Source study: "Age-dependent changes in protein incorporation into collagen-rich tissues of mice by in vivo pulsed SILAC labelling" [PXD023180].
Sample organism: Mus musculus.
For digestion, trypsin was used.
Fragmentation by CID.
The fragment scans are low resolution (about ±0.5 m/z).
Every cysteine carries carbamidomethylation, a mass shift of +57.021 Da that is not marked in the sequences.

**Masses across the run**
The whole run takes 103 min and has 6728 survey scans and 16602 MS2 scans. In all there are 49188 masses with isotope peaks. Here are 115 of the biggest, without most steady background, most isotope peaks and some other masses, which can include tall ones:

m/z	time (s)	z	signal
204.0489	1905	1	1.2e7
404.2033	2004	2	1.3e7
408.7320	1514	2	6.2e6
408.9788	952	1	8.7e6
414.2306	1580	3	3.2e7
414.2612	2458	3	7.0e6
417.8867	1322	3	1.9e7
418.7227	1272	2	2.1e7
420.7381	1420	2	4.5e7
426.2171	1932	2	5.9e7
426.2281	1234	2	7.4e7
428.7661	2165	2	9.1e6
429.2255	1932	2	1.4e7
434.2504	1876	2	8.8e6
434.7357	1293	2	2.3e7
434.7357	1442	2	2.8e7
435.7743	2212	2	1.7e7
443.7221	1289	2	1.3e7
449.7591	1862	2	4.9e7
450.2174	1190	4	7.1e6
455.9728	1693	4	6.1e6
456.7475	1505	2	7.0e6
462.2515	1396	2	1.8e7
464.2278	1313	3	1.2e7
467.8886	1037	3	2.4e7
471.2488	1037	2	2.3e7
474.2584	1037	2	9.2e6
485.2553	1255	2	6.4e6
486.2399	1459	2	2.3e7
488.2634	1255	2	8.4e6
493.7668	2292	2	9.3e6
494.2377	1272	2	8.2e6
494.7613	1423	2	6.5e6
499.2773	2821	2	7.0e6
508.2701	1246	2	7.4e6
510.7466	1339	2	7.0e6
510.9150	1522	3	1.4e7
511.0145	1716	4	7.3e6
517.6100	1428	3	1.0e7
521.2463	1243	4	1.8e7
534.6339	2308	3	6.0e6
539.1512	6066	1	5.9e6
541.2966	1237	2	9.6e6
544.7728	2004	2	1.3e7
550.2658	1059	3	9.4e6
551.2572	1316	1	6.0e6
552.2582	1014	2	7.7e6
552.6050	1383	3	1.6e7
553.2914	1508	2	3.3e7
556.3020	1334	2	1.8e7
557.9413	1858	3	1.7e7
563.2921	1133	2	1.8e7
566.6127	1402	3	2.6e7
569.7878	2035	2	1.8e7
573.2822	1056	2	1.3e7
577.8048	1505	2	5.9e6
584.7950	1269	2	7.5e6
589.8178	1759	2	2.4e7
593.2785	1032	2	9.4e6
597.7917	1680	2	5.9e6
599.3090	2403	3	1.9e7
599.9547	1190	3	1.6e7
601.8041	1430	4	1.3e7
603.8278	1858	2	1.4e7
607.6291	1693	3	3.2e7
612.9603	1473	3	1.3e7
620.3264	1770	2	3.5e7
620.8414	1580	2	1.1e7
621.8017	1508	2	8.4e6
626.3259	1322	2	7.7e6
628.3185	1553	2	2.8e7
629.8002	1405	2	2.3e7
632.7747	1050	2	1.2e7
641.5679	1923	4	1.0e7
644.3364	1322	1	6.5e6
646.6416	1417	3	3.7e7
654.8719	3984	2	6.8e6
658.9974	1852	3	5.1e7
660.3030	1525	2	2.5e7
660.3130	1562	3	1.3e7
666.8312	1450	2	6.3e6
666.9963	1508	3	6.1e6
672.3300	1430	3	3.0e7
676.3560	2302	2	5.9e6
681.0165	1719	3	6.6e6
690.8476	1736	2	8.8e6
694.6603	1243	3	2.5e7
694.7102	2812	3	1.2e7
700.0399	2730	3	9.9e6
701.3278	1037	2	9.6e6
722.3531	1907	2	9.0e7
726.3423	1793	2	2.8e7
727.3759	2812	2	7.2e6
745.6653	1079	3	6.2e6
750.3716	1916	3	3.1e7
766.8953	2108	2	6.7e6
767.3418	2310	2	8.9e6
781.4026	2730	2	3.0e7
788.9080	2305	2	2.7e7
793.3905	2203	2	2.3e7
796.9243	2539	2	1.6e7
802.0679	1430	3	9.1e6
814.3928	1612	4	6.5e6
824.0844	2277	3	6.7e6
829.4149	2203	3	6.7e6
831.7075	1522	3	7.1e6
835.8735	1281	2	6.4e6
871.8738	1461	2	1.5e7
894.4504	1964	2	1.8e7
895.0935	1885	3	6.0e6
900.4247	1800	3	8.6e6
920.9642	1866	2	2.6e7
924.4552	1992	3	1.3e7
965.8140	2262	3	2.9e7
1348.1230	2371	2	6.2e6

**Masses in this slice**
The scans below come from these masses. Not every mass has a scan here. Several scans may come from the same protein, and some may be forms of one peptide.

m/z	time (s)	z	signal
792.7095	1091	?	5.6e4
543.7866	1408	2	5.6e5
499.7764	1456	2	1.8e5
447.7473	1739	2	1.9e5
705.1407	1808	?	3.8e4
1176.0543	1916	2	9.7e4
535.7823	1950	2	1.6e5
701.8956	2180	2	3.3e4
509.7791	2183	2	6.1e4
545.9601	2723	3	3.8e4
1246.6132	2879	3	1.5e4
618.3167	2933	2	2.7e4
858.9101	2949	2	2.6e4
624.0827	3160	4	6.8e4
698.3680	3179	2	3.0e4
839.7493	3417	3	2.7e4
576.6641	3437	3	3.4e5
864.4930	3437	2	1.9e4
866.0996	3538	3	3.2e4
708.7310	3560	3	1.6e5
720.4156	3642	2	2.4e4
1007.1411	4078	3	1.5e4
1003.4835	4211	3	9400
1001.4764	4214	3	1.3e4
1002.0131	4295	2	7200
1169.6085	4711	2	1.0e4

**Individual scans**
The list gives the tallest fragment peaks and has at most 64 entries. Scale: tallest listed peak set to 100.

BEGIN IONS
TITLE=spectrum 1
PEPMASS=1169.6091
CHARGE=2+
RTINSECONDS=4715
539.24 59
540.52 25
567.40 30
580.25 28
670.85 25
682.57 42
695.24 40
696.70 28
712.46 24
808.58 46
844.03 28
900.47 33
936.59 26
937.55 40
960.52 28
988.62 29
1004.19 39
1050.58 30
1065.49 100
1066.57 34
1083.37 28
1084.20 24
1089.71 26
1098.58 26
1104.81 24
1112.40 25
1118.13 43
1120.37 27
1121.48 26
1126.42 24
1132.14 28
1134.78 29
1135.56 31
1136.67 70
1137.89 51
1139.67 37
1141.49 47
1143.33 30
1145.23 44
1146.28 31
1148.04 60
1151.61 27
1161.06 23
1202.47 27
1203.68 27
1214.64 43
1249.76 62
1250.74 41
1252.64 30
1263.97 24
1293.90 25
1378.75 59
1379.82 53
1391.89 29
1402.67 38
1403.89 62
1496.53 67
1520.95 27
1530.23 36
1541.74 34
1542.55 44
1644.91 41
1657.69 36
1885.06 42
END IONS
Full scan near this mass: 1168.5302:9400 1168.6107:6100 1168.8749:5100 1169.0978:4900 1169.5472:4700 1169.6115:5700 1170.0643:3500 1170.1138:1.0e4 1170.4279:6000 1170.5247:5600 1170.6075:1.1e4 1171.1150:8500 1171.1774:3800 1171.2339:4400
ID: LNLLDLDYELAEQLDNIAEK[+6.0201] (prob. 0.99)
Protein: Collagen alpha-3(VI) chain (Col6a3, E9PWQ3)
Annotation:
580.25	y5
682.57	b6
695.24	y6
808.58	y7
936.59	y8
960.52	b8
1065.49	y9
1066.57	y9 iso1
1089.71	b9
1136.67	y10
1202.47	b10
1249.76	y11
1250.74	y11 iso1
1378.75	y12
1379.82	y12 iso1
1402.67	b12
1541.74	y13
1885.06	y16

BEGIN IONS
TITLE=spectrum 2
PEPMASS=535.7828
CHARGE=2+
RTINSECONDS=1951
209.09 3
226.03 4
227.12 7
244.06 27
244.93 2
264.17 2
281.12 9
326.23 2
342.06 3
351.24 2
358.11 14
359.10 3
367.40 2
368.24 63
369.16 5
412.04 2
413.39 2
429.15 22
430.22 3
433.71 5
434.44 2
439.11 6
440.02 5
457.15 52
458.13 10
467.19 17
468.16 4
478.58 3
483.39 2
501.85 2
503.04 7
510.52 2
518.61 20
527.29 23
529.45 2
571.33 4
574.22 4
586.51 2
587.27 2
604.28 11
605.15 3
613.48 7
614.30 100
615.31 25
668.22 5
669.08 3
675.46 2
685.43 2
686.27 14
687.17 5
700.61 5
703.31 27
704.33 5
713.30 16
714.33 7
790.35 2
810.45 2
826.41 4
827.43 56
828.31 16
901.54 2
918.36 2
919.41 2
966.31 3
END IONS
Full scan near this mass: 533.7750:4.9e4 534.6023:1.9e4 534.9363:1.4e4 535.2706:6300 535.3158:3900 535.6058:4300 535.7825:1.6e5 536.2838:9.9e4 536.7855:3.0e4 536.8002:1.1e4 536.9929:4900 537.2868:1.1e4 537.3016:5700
ID: DQNVFVSQK[+6.0201] (prob. 0.99)
Protein: Collagen alpha-3(VI) chain (Col6a3, E9PWQ3)
Annotation:
226.03	b2-H2O
227.12	b2-NH3
244.06	b2
264.17	y2-NH3
281.12	y2
351.24	y3-NH3
358.11	b3
359.10	b3 iso1
368.24	y3
369.16	y3 iso1
429.15	a4
439.11	b4-H2O
457.15	b4
458.13	b4 iso1
467.19	y4
468.16	y4 iso1
587.27	b5-NH3
604.28	b5
605.15	b5 iso1
614.30	y5
615.31	y5 iso1
686.27	b6-NH3
687.17	b6-NH3 iso1
703.31	b6
704.33	b6 iso1
713.30	y6
714.33	y6 iso1
790.35	b7
810.45	y7-NH3
827.43	y7
828.31	y7 iso1
918.36	b8

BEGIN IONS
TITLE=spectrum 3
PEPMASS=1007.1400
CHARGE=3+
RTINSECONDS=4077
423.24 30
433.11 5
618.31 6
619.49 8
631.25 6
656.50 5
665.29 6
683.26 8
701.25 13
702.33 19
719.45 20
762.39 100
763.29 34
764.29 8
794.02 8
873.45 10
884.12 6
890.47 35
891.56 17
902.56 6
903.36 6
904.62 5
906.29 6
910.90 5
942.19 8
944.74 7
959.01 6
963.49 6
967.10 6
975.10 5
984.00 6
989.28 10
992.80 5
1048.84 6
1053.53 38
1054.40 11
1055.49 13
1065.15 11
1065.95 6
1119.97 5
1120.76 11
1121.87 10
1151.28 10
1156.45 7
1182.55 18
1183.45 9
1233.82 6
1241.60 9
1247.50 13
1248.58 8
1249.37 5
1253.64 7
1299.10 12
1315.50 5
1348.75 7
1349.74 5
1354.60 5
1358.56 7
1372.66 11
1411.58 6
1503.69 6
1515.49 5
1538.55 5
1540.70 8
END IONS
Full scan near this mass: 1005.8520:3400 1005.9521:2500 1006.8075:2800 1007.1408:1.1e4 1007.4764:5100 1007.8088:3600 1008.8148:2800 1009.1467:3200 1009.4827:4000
ID: VSVM[+15.9949]ANTPSGPVEAFDFAEYQPELFEK selected as M+1 (prob. 0.55) / something unlisted (prob. 0.45)
Protein: Collagen alpha-3(VI) chain (Col6a3, E9PWQ3), if the peptide is right
Annotation:
423.24	y3
433.11	b4
618.31	b6
665.29	y5
701.25	b7-H2O or y11++
702.33	b7-NH3
719.45	b7
762.39	y6
763.29	y6 iso1
873.45	y7-NH3
890.47	y7
891.56	y7 iso1
1053.53	y8
1054.40	y8 iso1
1065.15	b20++
1119.97	b21-H2O++
1156.45	b12
1182.55	y9
1183.45	y9 iso1
1253.64	y10
1503.69	b15

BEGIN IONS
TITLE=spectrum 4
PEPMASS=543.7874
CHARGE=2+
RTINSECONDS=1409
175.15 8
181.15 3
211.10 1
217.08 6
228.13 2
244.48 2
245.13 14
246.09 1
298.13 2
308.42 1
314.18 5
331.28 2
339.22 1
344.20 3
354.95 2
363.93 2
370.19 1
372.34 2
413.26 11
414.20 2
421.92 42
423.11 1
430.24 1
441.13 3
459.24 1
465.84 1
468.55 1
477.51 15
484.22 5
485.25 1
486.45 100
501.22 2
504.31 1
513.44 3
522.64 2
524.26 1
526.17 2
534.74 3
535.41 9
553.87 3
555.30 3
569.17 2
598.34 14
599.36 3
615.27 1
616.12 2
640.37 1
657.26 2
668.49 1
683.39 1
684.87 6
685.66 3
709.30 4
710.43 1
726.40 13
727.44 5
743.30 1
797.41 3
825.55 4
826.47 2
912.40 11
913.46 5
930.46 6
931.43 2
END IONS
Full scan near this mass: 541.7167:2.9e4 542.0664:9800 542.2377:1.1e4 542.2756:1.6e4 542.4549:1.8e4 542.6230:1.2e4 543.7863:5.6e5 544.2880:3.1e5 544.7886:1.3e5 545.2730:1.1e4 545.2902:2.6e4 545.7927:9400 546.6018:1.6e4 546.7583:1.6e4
ID: DEVQNAVRR (prob. 0.99)
Protein: Collagen alpha-3(VI) chain (Col6a3, E9PWQ3)
Annotation:
175.15	y1
217.08	a2
245.13	b2
314.18	y2-NH3
344.20	b3
413.26	y3-NH3
414.20	y3-NH3 iso1
421.92	y7++
477.51	y8-H2O++
484.22	y4-NH3
485.25	y4-NH3 iso1
486.45	y8++
534.74	prec-H2O++
598.34	y5-NH3
599.36	y5-NH3 iso1
657.26	b6
726.40	y6-NH3
727.44	y6-NH3 iso1
825.55	y7-NH3
826.47	y7-NH3 iso1
912.40	b8
913.46	b8 iso1

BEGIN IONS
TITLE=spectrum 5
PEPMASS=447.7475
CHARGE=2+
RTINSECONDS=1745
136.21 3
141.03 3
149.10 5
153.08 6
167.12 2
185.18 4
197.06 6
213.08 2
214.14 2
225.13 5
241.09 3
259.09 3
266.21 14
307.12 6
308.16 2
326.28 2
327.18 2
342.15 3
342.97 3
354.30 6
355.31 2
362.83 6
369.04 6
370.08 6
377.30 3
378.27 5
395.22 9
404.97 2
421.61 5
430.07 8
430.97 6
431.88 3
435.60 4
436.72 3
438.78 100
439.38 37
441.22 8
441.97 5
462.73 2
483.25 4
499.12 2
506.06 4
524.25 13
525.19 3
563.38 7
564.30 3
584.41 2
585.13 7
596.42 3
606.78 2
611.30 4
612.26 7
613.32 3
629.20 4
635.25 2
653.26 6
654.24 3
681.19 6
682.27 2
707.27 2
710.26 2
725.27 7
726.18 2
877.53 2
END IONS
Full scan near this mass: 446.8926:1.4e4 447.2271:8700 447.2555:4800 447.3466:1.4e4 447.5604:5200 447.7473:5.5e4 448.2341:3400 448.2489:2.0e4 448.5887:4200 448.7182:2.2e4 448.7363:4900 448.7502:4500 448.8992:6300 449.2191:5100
ID: QLEEEIK[+6.0201] (prob. 0.99)
Protein: Myosin-1 (Myh1, Q5SX40) (or a close relative)
Annotation:
153.08	y1
214.14	a2
225.13	b2-NH3
266.21	y2
377.30	y3-H2O
395.22	y3
438.78	prec-H2O++
483.25	b4-NH3
524.25	y4
525.19	y4 iso1
611.30	b5-H2O
612.26	b5-NH3
613.32	b5-NH3 iso1
629.20	b5
635.25	y5-H2O
653.26	y5
725.27	b6-NH3
726.18	b6-NH3 iso1

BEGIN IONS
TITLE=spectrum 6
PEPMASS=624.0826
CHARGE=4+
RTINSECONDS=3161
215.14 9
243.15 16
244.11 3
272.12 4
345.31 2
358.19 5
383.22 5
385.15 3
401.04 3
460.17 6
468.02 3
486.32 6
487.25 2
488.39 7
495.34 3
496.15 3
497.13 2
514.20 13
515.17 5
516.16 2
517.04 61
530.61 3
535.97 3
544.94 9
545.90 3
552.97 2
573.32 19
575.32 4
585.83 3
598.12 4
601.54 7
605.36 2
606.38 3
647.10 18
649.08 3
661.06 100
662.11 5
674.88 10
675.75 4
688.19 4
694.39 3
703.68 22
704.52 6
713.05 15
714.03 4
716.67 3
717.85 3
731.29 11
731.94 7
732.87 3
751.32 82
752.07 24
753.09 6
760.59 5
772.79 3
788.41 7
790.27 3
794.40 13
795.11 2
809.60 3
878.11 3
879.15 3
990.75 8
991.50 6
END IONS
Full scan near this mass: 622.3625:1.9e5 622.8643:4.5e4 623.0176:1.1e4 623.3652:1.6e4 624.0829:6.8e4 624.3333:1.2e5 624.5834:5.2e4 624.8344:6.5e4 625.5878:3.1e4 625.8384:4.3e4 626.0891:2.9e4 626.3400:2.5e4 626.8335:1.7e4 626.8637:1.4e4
ID: IEDGVPQHLVLFLGGKSQDDVAR (prob. 0.99)
Protein: Collagen alpha-3(VI) chain (Col6a3, E9PWQ3)
Annotation:
215.14	a2
243.15	b2
345.31	y3
358.19	b3
460.17	y4
514.20	b5
515.17	b5 iso1
517.04	y10++
544.94	b10++
573.32	y11++
575.32	y5
647.10	y12++
661.06	y18+++
674.88	b12++
703.68	y13++
713.05	y20+++
731.29	b13++
751.32	y21+++
790.27	y7
794.40	y22+++
809.60	y15++
878.11	y16++
990.75	y18++

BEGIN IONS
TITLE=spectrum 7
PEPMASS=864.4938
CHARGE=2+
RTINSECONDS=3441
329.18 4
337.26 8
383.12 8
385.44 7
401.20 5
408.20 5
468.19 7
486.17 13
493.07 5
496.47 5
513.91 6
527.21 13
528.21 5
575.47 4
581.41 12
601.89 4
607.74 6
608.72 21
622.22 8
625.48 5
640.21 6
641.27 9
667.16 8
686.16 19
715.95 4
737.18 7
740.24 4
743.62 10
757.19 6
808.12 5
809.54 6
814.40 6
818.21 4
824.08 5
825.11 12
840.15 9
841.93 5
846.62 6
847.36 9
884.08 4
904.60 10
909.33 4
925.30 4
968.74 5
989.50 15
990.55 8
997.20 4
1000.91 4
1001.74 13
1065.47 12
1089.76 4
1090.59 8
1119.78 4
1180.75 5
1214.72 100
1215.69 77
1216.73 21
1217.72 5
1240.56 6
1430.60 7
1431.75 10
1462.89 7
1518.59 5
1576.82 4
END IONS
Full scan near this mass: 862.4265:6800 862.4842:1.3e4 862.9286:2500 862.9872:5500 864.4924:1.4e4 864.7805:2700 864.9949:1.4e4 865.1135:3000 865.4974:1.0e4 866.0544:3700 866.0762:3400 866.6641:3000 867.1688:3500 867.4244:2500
ID: IEDGVPQHLVLFLGGK[+6.0201] (prob. 0.99)
Protein: Collagen alpha-3(VI) chain (Col6a3, E9PWQ3)
Annotation:
486.17	a5
527.21	y5
528.21	y5 iso1
640.21	y6
686.16	y13++
743.62	y14++
808.12	y15++
989.50	b9 or y9
1214.72	y11
1215.69	y11 iso1
1518.59	b14

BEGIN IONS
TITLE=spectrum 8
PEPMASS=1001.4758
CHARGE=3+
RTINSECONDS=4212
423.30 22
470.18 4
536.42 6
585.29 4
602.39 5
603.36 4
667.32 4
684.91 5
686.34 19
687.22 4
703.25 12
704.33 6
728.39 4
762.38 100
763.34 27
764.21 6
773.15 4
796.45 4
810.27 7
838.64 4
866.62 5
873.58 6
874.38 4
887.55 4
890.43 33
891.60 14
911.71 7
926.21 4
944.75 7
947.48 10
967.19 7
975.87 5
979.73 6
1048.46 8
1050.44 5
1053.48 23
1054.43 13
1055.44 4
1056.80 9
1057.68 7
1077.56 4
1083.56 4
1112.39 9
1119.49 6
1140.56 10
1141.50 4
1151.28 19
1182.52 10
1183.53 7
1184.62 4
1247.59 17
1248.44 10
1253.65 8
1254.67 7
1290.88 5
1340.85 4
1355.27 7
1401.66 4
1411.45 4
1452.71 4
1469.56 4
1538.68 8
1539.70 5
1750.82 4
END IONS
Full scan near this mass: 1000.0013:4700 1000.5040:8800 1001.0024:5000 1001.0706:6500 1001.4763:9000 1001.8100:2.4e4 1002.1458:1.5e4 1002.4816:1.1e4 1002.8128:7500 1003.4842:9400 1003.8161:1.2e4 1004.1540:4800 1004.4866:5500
ID: VSVMANTPSGPVEAFDFAEYQPELFEK (prob. 0.99)
Protein: Collagen alpha-3(VI) chain (Col6a3, E9PWQ3)
Annotation:
423.30	y3
470.18	b5-H2O
536.42	y4
585.29	b6-NH3
602.39	b6
686.34	b7-NH3
687.22	b7-NH3 iso1
703.25	b7
704.33	b7 iso1
762.38	y6
763.34	y6 iso1
887.55	b9
890.43	y7
891.60	y7 iso1
1048.46	b20-H2O++ or b20-NH3++
1053.48	y8
1054.43	y8 iso1
1056.80	b20++
1140.56	b12
1182.52	y9
1183.53	y9 iso1
1253.65	y10
1254.67	y10 iso1
1355.27	b25-H2O++

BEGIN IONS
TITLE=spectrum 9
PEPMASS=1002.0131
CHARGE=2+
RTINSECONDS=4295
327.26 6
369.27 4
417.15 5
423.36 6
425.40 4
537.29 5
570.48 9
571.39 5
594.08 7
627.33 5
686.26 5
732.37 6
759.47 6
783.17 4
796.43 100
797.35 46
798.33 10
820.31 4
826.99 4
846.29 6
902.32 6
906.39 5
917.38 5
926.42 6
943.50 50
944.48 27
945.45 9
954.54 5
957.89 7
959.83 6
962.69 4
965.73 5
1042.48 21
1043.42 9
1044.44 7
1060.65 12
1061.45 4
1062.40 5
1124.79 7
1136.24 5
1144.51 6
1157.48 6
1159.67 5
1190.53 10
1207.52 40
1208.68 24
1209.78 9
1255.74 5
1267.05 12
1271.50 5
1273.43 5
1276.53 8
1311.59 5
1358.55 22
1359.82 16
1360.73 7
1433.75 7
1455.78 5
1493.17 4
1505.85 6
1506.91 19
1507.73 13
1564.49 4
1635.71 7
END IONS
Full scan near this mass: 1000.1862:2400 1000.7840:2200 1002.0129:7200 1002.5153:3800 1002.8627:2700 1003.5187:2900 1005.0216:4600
ID: IGVVQ[+0.9840]FSNDVFPEFYLK (prob. 0.90)
Protein: Collagen alpha-3(VI) chain (Col6a3, E9PWQ3)
Annotation:
369.27	b4
423.36	y3
570.48	y4
571.39	y4 iso1
627.33	b6-H2O
732.37	b7
796.43	y6
797.35	y6 iso1
846.29	b8
926.42	y7-NH3
943.50	y7
1042.48	y8
1043.42	y8 iso1
1060.65	b10
1157.48	y9
1190.53	b11-NH3
1207.52	b11
1208.68	b11 iso1
1271.50	y10
1358.55	y11
1433.75	b13
1505.85	y12

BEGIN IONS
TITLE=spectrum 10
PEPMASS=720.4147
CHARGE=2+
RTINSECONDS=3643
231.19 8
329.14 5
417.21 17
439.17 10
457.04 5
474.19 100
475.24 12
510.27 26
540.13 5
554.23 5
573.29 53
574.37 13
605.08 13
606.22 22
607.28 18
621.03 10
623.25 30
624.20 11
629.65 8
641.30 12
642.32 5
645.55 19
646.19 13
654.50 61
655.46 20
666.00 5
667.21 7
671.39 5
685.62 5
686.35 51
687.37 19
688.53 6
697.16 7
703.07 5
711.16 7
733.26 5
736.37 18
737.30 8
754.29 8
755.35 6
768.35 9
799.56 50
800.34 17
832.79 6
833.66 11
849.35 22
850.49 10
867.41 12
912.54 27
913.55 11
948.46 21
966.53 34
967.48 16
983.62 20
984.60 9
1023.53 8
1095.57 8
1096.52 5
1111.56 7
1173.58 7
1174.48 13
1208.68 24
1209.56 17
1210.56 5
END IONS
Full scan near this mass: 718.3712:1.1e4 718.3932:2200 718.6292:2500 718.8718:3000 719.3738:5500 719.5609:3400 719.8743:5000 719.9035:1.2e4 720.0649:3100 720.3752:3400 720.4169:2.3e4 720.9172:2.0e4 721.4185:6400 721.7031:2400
ID: Q[+0.9840]AGAQALILVGLER (prob. 0.90) / QAGAQ[+0.9840]ALILVGLER (prob. 0.05)
The peaks do not settle the modification site.
Protein: Collagen alpha-3(VI) chain (Col6a3, E9PWQ3)
Annotation (first sequence):
329.14	b4
417.21	y3
439.17	b5-H2O
474.19	y4
475.24	y4 iso1
510.27	b6-H2O
573.29	y5
574.37	y5 iso1
623.25	b7-H2O
624.20	b7-H2O iso1
641.30	b7
642.32	b7 iso1
686.35	y6
687.37	y6 iso1
736.37	b8-H2O
754.29	b8
799.56	y7
849.35	b9-H2O
850.49	b9-H2O iso1
867.41	b9
912.54	y8
913.55	y8 iso1
948.46	b10-H2O
966.53	b10
967.48	b10 iso1
983.62	y9
984.60	y9 iso1
1023.53	b11
1111.56	y10

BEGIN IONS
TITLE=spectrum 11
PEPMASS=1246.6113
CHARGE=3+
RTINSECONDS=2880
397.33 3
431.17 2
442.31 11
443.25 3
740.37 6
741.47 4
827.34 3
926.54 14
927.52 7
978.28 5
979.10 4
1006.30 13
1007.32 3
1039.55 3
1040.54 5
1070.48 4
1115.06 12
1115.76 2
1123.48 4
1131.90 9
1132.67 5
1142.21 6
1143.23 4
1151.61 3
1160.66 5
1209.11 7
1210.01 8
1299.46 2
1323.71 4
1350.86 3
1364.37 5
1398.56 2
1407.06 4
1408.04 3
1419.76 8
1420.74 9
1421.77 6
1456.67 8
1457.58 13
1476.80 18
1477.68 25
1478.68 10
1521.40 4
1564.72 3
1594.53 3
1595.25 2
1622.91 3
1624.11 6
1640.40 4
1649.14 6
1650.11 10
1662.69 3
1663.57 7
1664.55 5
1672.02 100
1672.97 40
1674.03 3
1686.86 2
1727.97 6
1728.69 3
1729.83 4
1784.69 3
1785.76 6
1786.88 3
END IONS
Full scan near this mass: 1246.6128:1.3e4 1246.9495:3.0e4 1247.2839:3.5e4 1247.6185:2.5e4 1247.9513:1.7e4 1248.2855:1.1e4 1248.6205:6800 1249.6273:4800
ID: GGPGQPGFEGEQGTRGSQGPP[+15.9949]GPIGPP[+15.9949]GLIGEQGIP[+15.9949]GPR (prob. 0.30) / something unlisted (prob. 0.70)
Protein: Collagen alpha-3(VI) chain (Col6a3, E9PWQ3), if the peptide is right
Annotation:
397.33	b5
442.31	y4
443.25	y4 iso1
740.37	y7
827.34	b9
926.54	y9
927.52	y9 iso1
1006.30	y21++
1039.55	y10
1131.90	b24++
1142.21	y24++
1419.76	y14
1420.74	y14 iso1
1456.67	y30++
1476.80	y15
1594.53	y32++
1622.91	y33++
1649.14	b35++
1686.86	y17
1727.97	b18
1784.69	b19

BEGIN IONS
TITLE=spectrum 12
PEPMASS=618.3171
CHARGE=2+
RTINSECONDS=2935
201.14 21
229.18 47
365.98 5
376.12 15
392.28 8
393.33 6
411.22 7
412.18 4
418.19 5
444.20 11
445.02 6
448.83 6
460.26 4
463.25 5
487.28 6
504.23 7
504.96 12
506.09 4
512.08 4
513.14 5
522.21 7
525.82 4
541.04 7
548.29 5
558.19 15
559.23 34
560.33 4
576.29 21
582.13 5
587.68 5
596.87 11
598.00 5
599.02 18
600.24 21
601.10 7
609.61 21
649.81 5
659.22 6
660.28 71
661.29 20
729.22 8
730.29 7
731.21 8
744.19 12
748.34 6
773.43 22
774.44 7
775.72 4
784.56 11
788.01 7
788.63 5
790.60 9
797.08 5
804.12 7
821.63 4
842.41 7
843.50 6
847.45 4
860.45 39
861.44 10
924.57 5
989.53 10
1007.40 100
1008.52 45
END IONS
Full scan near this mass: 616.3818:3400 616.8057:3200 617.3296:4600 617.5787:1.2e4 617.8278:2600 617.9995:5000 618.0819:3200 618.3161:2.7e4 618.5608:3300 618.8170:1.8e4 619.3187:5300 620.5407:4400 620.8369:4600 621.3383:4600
ID: VEFSLTDYGAK[+6.0201] (prob. 0.99)
Protein: Collagen alpha-3(VI) chain (Col6a3, E9PWQ3)
Annotation:
201.14	a2
229.18	b2
376.12	b3
444.20	y4
463.25	b4
504.23	y9++
548.29	a5
558.19	b5-H2O
559.23	y5
560.33	y5 iso1
576.29	b5
609.61	prec-H2O++
659.22	b6-H2O
660.28	y6
661.29	y6 iso1
773.43	y7
842.41	y8-H2O
860.45	y8
861.44	y8 iso1
989.53	y9-H2O
1007.40	y9
1008.52	y9 iso1

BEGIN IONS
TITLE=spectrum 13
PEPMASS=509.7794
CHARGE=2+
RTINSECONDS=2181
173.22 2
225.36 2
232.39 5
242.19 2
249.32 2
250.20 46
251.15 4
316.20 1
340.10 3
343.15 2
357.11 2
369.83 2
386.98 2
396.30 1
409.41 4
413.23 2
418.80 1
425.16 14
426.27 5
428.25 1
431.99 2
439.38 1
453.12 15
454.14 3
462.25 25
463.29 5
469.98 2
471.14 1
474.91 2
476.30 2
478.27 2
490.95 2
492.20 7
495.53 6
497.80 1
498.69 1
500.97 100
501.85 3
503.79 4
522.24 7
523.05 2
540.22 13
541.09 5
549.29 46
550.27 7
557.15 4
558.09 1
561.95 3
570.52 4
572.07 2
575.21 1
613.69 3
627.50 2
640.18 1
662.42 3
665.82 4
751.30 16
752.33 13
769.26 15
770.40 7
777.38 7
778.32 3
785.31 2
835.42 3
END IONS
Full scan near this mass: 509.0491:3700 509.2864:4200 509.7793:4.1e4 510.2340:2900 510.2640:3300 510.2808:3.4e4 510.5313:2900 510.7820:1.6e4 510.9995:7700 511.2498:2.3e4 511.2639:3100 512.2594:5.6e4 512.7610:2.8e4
ID: QLDLSPDPK[+6.0201] (prob. 0.99)
Protein: Collagen alpha-3(VI) chain (Col6a3, E9PWQ3)
Annotation:
242.19	b2
250.20	y2
340.10	b3-NH3
453.12	b4-NH3
454.14	b4-NH3 iso1
462.25	y4
463.29	y4 iso1
500.97	prec-H2O++
540.22	b5-NH3
541.09	b5-NH3 iso1
549.29	y5
550.27	y5 iso1
557.15	b5
558.09	b5 iso1
662.42	y6
751.30	b7-H2O
769.26	b7
770.40	b7 iso1
777.38	y7
778.32	y7 iso1

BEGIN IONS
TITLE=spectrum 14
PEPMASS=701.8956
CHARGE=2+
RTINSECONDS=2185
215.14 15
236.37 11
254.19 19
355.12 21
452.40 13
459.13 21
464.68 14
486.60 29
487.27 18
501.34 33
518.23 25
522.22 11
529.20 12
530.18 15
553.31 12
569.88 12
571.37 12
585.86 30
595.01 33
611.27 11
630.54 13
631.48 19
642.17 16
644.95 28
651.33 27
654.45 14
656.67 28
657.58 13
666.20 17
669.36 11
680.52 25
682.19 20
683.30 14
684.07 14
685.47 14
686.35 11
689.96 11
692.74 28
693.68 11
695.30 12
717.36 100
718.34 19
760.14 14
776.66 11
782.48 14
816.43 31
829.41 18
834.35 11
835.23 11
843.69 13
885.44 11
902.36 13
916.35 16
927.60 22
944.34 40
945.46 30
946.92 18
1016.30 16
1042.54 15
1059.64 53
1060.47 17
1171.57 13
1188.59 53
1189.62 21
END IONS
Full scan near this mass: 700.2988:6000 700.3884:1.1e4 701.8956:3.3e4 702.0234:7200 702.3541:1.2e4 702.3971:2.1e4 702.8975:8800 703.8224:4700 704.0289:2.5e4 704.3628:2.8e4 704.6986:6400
ID: TLEDQVSELK[+6.0201]TK[+6.0201] (prob. 0.99)
Protein: Myosin-1 (Myh1, Q5SX40)
Annotation:
215.14	b2
254.19	y2
459.13	b4
501.34	y4
585.86	y10-H2O++
595.01	y10++
651.33	y11++
692.74	prec-H2O++
717.36	y6
718.34	y6 iso1
816.43	y7
902.36	b8
944.34	y8
945.46	y8 iso1
1042.54	y9-NH3
1059.64	y9
1060.47	y9 iso1
1171.57	y10-NH3
1188.59	y10
1189.62	y10 iso1

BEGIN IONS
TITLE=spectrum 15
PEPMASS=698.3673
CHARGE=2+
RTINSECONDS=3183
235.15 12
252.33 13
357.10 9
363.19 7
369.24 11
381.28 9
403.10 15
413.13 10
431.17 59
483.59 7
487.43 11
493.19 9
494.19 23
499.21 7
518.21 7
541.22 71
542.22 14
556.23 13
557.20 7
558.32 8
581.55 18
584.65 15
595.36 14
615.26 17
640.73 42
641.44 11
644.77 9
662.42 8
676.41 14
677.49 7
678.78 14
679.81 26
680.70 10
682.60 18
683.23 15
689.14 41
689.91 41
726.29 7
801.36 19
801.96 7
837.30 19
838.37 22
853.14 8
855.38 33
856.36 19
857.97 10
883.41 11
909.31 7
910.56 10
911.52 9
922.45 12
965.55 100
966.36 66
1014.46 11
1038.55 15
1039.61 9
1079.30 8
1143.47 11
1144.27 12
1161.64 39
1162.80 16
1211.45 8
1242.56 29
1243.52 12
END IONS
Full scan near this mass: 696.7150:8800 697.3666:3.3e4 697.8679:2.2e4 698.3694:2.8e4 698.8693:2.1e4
ID: M[+15.9949]SPVPDLVPGSFK[+6.0201] (prob. 0.65) / something unlisted (prob. 0.35)
Protein: Fibrinogen alpha chain (Fga, E9PV24), if the peptide is right
Annotation:
235.15	b2
369.24	y3-H2O
403.10	a4
413.13	b4-H2O
431.17	b4
483.59	y9++
541.22	y5
542.22	y5 iso1
581.55	y11++
615.26	a6
689.14	prec-H2O++
855.38	b8
856.36	b8 iso1
965.55	y9
966.36	y9 iso1
1161.64	y11
1162.80	y11 iso1

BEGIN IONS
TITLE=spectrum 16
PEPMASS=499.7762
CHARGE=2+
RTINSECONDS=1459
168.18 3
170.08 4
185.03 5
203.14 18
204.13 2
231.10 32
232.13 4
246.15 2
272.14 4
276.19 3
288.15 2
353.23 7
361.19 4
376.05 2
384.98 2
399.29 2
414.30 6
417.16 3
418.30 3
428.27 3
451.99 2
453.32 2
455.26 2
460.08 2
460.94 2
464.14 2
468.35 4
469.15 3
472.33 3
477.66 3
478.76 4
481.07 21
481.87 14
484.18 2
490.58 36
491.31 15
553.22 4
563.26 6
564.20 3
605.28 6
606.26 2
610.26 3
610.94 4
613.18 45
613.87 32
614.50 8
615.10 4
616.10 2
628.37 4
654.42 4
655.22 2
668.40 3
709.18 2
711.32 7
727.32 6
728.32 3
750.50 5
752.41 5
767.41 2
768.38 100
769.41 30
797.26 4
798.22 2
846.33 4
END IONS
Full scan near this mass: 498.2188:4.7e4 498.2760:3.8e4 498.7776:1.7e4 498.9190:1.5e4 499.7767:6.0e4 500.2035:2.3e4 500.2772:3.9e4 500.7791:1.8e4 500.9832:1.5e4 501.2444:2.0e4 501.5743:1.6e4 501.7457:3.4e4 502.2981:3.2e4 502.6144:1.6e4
ID: TEGGTTVTVK[+6.0201] (prob. 0.99)
Protein: Myosin-1 (Myh1, Q5SX40)
Annotation:
203.14	a2
231.10	b2
288.15	b3
353.23	y3
490.58	prec-H2O++
654.42	y6
711.32	y7
750.50	y8-H2O
768.38	y8
769.41	y8 iso1
846.33	b9

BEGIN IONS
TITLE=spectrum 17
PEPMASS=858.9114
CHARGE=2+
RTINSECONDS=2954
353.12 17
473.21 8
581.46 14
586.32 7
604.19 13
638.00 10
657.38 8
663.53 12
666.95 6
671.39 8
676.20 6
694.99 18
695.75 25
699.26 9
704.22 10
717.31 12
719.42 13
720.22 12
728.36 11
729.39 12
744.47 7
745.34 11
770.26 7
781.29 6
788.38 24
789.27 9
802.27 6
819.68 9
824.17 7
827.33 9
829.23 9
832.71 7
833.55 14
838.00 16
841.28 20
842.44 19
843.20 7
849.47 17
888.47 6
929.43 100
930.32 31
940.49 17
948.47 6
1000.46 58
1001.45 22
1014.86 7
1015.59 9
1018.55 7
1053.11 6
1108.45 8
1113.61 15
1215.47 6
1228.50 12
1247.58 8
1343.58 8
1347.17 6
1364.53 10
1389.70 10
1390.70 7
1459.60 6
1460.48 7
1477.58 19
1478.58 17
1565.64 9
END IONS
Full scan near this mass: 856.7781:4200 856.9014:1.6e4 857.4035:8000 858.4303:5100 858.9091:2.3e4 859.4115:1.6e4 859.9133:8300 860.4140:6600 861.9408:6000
ID: MEIDDLASNM[+15.9949]EVISK[+6.0201] (prob. 0.99)
Protein: Myosin-1 (Myh1, Q5SX40)
Annotation:
353.12	y3
581.46	y5
586.32	b5-H2O
604.19	b5
699.26	b6-H2O
717.31	b6
728.36	y6
770.26	b7-H2O
788.38	b7
789.27	b7 iso1
842.44	y7
929.43	y8
930.32	y8 iso1
1000.46	y9
1001.45	y9 iso1
1108.45	a10
1113.61	y10
1228.50	y11
1247.58	b11-H2O
1343.58	y12
1364.53	b12
1459.60	b13-H2O
1460.48	b13-NH3
1477.58	b13
1478.58	b13 iso1

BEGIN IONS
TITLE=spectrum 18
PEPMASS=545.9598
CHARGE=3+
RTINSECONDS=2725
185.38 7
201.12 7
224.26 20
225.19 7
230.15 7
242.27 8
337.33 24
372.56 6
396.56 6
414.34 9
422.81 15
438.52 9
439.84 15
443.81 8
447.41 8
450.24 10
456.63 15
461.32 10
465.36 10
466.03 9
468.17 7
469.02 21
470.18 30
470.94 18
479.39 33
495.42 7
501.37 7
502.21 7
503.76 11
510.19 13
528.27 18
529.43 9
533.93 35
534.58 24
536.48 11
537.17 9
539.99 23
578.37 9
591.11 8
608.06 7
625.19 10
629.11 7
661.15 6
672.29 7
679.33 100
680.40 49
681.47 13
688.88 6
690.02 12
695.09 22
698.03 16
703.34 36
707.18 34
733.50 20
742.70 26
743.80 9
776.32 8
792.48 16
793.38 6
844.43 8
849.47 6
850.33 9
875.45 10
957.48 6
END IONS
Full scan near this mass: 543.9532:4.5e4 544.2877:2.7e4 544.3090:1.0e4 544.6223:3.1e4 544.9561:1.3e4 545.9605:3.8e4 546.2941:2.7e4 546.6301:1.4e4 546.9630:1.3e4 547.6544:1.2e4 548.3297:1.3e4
ID: SHDTTSNTLTQLLAK[+6.0201] (prob. 0.99)
Protein: Caveolae-associated protein 3 (Cavin3, Q91VJ2)
Annotation:
224.26	y2
337.33	y3
422.81	b8++
447.41	y8++
450.24	y4
470.18	b9-H2O++
479.39	b9++
495.42	y9-H2O++
578.37	y5
629.11	b6
679.33	y6
680.40	y6 iso1
707.18	b13++
733.50	b14-H2O++
742.70	b14++
792.48	y7
793.38	y7 iso1
844.43	b8
957.48	b9

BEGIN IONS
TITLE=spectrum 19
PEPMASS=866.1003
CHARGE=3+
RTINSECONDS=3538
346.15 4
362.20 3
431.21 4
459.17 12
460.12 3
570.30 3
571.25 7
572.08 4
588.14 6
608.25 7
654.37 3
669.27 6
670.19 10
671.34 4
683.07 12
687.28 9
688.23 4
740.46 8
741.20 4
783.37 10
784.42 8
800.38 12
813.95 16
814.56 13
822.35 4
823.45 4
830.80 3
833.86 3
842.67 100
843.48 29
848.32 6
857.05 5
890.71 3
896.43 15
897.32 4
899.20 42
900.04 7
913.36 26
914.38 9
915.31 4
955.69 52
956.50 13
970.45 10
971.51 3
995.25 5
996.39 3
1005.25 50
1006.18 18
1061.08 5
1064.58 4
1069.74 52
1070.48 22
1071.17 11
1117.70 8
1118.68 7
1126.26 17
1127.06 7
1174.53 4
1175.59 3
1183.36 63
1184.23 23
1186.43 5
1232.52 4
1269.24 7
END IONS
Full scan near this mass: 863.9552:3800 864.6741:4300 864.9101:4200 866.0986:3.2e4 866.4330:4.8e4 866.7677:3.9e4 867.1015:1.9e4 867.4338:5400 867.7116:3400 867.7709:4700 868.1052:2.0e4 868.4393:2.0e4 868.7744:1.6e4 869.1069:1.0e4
ID: ACNLEVILGFDGSRDQNVFVSQK (prob. 0.99)
Protein: Collagen alpha-3(VI) chain (Col6a3, E9PWQ3)
Annotation:
346.15	b3
362.20	y3
459.17	b4
460.12	b4 iso1
570.30	b5-H2O
571.25	b5-NH3
588.14	b5
654.37	y11++
669.27	b6-H2O
683.07	y12++
687.28	b6
688.23	b6 iso1
740.46	y13++
783.37	b7-NH3
800.38	b7
813.95	y14++
842.67	y15++ or y22+++
896.43	b8-NH3
897.32	b8-NH3 iso1
899.20	y16++
913.36	b8
914.38	b8 iso1
955.69	y17++
970.45	b9
971.51	b9 iso1
1005.25	y18++
1064.58	y9
1069.74	y19++
1126.26	y20++
1183.36	y21++
1232.52	b11

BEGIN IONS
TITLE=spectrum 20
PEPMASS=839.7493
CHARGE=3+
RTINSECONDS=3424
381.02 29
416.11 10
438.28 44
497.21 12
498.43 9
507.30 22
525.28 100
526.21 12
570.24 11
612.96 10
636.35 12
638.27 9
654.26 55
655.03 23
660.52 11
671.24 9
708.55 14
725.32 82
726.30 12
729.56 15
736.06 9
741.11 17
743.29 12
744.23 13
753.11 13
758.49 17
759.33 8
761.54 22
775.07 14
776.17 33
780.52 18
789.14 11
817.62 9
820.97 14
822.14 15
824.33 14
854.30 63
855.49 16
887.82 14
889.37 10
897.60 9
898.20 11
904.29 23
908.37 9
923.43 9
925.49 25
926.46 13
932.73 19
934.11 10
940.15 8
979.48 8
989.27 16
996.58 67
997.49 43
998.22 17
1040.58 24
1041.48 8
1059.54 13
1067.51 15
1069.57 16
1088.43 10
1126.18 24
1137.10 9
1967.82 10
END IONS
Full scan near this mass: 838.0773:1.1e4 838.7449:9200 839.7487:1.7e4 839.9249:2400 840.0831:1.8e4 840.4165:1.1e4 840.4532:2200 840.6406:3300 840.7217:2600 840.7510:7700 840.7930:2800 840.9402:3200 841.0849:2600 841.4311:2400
ID: SSM[+15.9949]K[+6.0201]TLAYLFSGAAAAAEAESGGGGGK[+6.0201] (prob. 0.99)
Protein: Myosin-1 (Myh1, Q5SX40)
Annotation:
381.02	y5
438.28	y6
507.30	y7-H2O
525.28	y7
526.21	y7 iso1
570.24	y14++
636.35	y8-H2O
654.26	y8
725.32	y9
726.30	y9 iso1
761.54	b15++
854.30	y10
855.49	y10 iso1
889.37	y20++
904.29	b8
908.37	y11-NH3
923.43	b19-H2O++
925.49	y11
926.46	y11 iso1
932.73	b19++
979.48	y12-NH3
996.58	y12
997.49	y12 iso1
1040.58	b21++
1067.51	y13
1088.43	b23-H2O++
1126.18	b24++

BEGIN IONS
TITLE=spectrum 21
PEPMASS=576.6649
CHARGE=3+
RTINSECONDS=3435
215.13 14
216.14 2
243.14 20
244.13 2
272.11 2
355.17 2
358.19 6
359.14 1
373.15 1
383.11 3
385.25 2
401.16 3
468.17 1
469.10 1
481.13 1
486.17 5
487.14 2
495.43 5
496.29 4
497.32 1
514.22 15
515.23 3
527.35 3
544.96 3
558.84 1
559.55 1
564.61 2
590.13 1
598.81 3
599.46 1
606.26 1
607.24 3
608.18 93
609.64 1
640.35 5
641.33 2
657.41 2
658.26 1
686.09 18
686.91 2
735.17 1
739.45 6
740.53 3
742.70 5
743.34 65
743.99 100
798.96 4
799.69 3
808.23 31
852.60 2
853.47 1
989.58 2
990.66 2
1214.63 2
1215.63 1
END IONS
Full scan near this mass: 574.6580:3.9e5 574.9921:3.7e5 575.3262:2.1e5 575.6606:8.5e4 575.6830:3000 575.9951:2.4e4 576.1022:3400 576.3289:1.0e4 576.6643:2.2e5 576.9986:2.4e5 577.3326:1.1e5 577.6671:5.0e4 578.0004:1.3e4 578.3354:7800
The same neutral mass as scan 7, in a different charge state and at about the same time. The peaks in common include scan 7's y5, y6, y13++, y14++ and y15++.
ID: IEDGVPQHLVLFLGGK[+6.0201] (prob. 0.99)
Protein: Collagen alpha-3(VI) chain (Col6a3, E9PWQ3)
Annotation:
215.13	a2
243.14	b2
358.19	b3
359.14	b3 iso1
514.22	b5
515.23	b5 iso1
527.35	y5
544.96	b10++
608.18	y11++
640.35	y6
641.33	y6 iso1
686.09	y13++
743.34	y14++
798.96	y15-H2O++
808.23	y15++
852.60	y8
853.47	y8 iso1

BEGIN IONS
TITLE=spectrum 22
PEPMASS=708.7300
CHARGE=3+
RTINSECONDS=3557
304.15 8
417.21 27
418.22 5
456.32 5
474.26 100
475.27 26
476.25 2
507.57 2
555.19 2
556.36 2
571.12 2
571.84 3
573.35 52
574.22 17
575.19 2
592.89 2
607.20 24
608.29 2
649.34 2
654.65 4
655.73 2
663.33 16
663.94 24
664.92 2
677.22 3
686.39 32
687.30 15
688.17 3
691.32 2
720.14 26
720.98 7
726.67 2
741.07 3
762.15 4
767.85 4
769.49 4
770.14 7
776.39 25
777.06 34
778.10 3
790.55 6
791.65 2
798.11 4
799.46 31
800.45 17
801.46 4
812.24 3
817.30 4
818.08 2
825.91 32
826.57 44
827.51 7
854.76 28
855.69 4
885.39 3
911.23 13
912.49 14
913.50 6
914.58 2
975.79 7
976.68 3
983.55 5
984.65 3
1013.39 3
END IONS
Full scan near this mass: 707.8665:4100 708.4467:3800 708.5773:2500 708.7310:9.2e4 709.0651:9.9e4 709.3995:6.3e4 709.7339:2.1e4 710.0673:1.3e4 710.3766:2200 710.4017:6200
Relative to scan 10, the neutral mass is about 684.35 Da heavier. The peaks in common include that scan's y3, y4, y5, y6, y7 and y8.
ID: ASEELRQAGAQALILVGLER (prob. 0.99)
Protein: Collagen alpha-3(VI) chain (Col6a3, E9PWQ3)
Annotation:
304.15	y2
417.21	y3
418.22	y3 iso1
474.26	y4
475.27	y4 iso1
573.35	y5
574.22	y5 iso1
607.20	b12++ or y17-H2O+++
663.33	b13++
686.39	y6
687.30	y6 iso1
720.14	y14++ or b14++
776.39	b15++
798.11	y15++
799.46	y7
800.45	y7 iso1
825.91	b16++
854.76	y16++ or b17++
885.39	b8
911.23	b18++
912.49	y8
913.50	y8 iso1

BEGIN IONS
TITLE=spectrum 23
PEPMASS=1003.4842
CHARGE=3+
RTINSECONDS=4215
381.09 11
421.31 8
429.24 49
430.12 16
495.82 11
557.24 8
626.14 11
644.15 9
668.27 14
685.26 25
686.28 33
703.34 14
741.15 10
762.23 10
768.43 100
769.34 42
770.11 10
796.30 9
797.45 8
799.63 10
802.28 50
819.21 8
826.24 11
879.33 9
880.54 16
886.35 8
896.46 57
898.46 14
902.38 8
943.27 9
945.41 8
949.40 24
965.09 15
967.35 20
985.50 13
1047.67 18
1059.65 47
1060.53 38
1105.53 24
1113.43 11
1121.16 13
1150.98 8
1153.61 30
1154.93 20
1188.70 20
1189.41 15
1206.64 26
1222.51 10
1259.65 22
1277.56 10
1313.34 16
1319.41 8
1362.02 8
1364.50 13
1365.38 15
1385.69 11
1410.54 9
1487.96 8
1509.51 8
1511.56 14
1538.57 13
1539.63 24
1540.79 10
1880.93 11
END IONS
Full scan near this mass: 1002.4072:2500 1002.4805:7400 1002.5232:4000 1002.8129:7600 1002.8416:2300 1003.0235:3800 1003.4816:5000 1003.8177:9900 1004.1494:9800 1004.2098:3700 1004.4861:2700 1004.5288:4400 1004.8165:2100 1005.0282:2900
Relative to scan 8, this peptide measures about 6.03 Da heavier. Recurring here: scan 8's b7. Moved by the same mass: scan 8's y3 to 429.24, y6 to 768.43, y7 to 896.46, y8 to 1059.65, y9 to 1188.70.
ID: VSVMANTPSGPVEAFDFAEYQPELFEK[+6.0201] (prob. 0.90)
Protein: Collagen alpha-3(VI) chain (Col6a3, E9PWQ3)
Annotation:
429.24	y3
430.12	y3 iso1
685.26	b7-H2O
686.28	b7-NH3
703.34	b7
768.43	y6
769.34	y6 iso1
802.28	b16++
896.46	y7
1059.65	y8
1060.53	y8 iso1
1121.16	b21++
1153.61	y20++
1188.70	y9
1259.65	y10
1362.02	y24++
1364.50	b25++

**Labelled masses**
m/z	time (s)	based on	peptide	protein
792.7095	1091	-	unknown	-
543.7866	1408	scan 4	DEVQNAVRR	Col6a3
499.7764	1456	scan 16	TEGGTTVTVK[+6.0201]	Myh1
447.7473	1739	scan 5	QLEEEIK[+6.0201]	Myh1 (or a close relative)
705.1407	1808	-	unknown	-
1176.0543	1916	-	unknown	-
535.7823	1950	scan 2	DQNVFVSQK[+6.0201]	Col6a3
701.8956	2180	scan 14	TLEDQVSELK[+6.0201]TK[+6.0201]	Myh1
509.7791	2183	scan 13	QLDLSPDPK[+6.0201]	Col6a3
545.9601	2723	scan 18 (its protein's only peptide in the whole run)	SHDTTSNTLTQLLAK[+6.0201]	Cavin3 (rests on one peptide)
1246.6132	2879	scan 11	GGPGQPGFEGEQGTRGSQGPP[+15.9949]GPIGPP[+15.9949]GLIGEQGIP[+15.9949]GPR (only a guess)	Col6a3, if the peptide is right
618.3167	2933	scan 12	VEFSLTDYGAK[+6.0201]	Col6a3
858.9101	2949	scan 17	MEIDDLASNM[+15.9949]EVISK[+6.0201]	Myh1
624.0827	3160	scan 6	IEDGVPQHLVLFLGGKSQDDVAR	Col6a3
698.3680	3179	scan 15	M[+15.9949]SPVPDLVPGSFK[+6.0201] (uncertain)	Fga, if the peptide is right
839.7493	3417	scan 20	SSM[+15.9949]K[+6.0201]TLAYLFSGAAAAAEAESGGGGGK[+6.0201]	Myh1
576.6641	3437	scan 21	IEDGVPQHLVLFLGGK[+6.0201]	Col6a3
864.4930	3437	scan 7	IEDGVPQHLVLFLGGK[+6.0201]	Col6a3
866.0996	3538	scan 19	ACNLEVILGFDGSRDQNVFVSQK	Col6a3
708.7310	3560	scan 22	ASEELRQAGAQALILVGLER	Col6a3
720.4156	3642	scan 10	Q[+0.9840]AGAQALILVGLER (site uncertain)	Col6a3
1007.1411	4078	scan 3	VSVM[+15.9949]ANTPSGPVEAFDFAEYQPELFEK selected as M+1 (uncertain)	Col6a3, if the peptide is right
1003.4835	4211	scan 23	VSVMANTPSGPVEAFDFAEYQPELFEK[+6.0201]	Col6a3
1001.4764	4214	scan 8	VSVMANTPSGPVEAFDFAEYQPELFEK	Col6a3
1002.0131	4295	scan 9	IGVVQ[+0.9840]FSNDVFPEFYLK	Col6a3
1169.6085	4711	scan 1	LNLLDLDYELAEQLDNIAEK[+6.0201]	Col6a3

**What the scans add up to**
- Scans 1, 2, 4, 6, 7, 8, 9, 10, 12, 13, 19, 21, 22 and 23: 12 peptides of Collagen alpha-3(VI) chain (Col6a3, E9PWQ3). These scans cover residues 1290-1298, 1472-1488, 1533-1555, 1831-1853, 1884-1910, 1962-1981, 2005-2024, 2645-2653 and 2682-2692 of its 3284 residues. Scans 3 and 11 may belong here too.
- Scans 5, 14, 16, 17 and 20: 5 peptides of Myosin-1 (Myh1, Q5SX40). These scans cover residues 64-73, 615-641, 1233-1247, 1258-1269 and 1325-1331 of its 1942 residues. 1 of the peptides could also come from a close relative.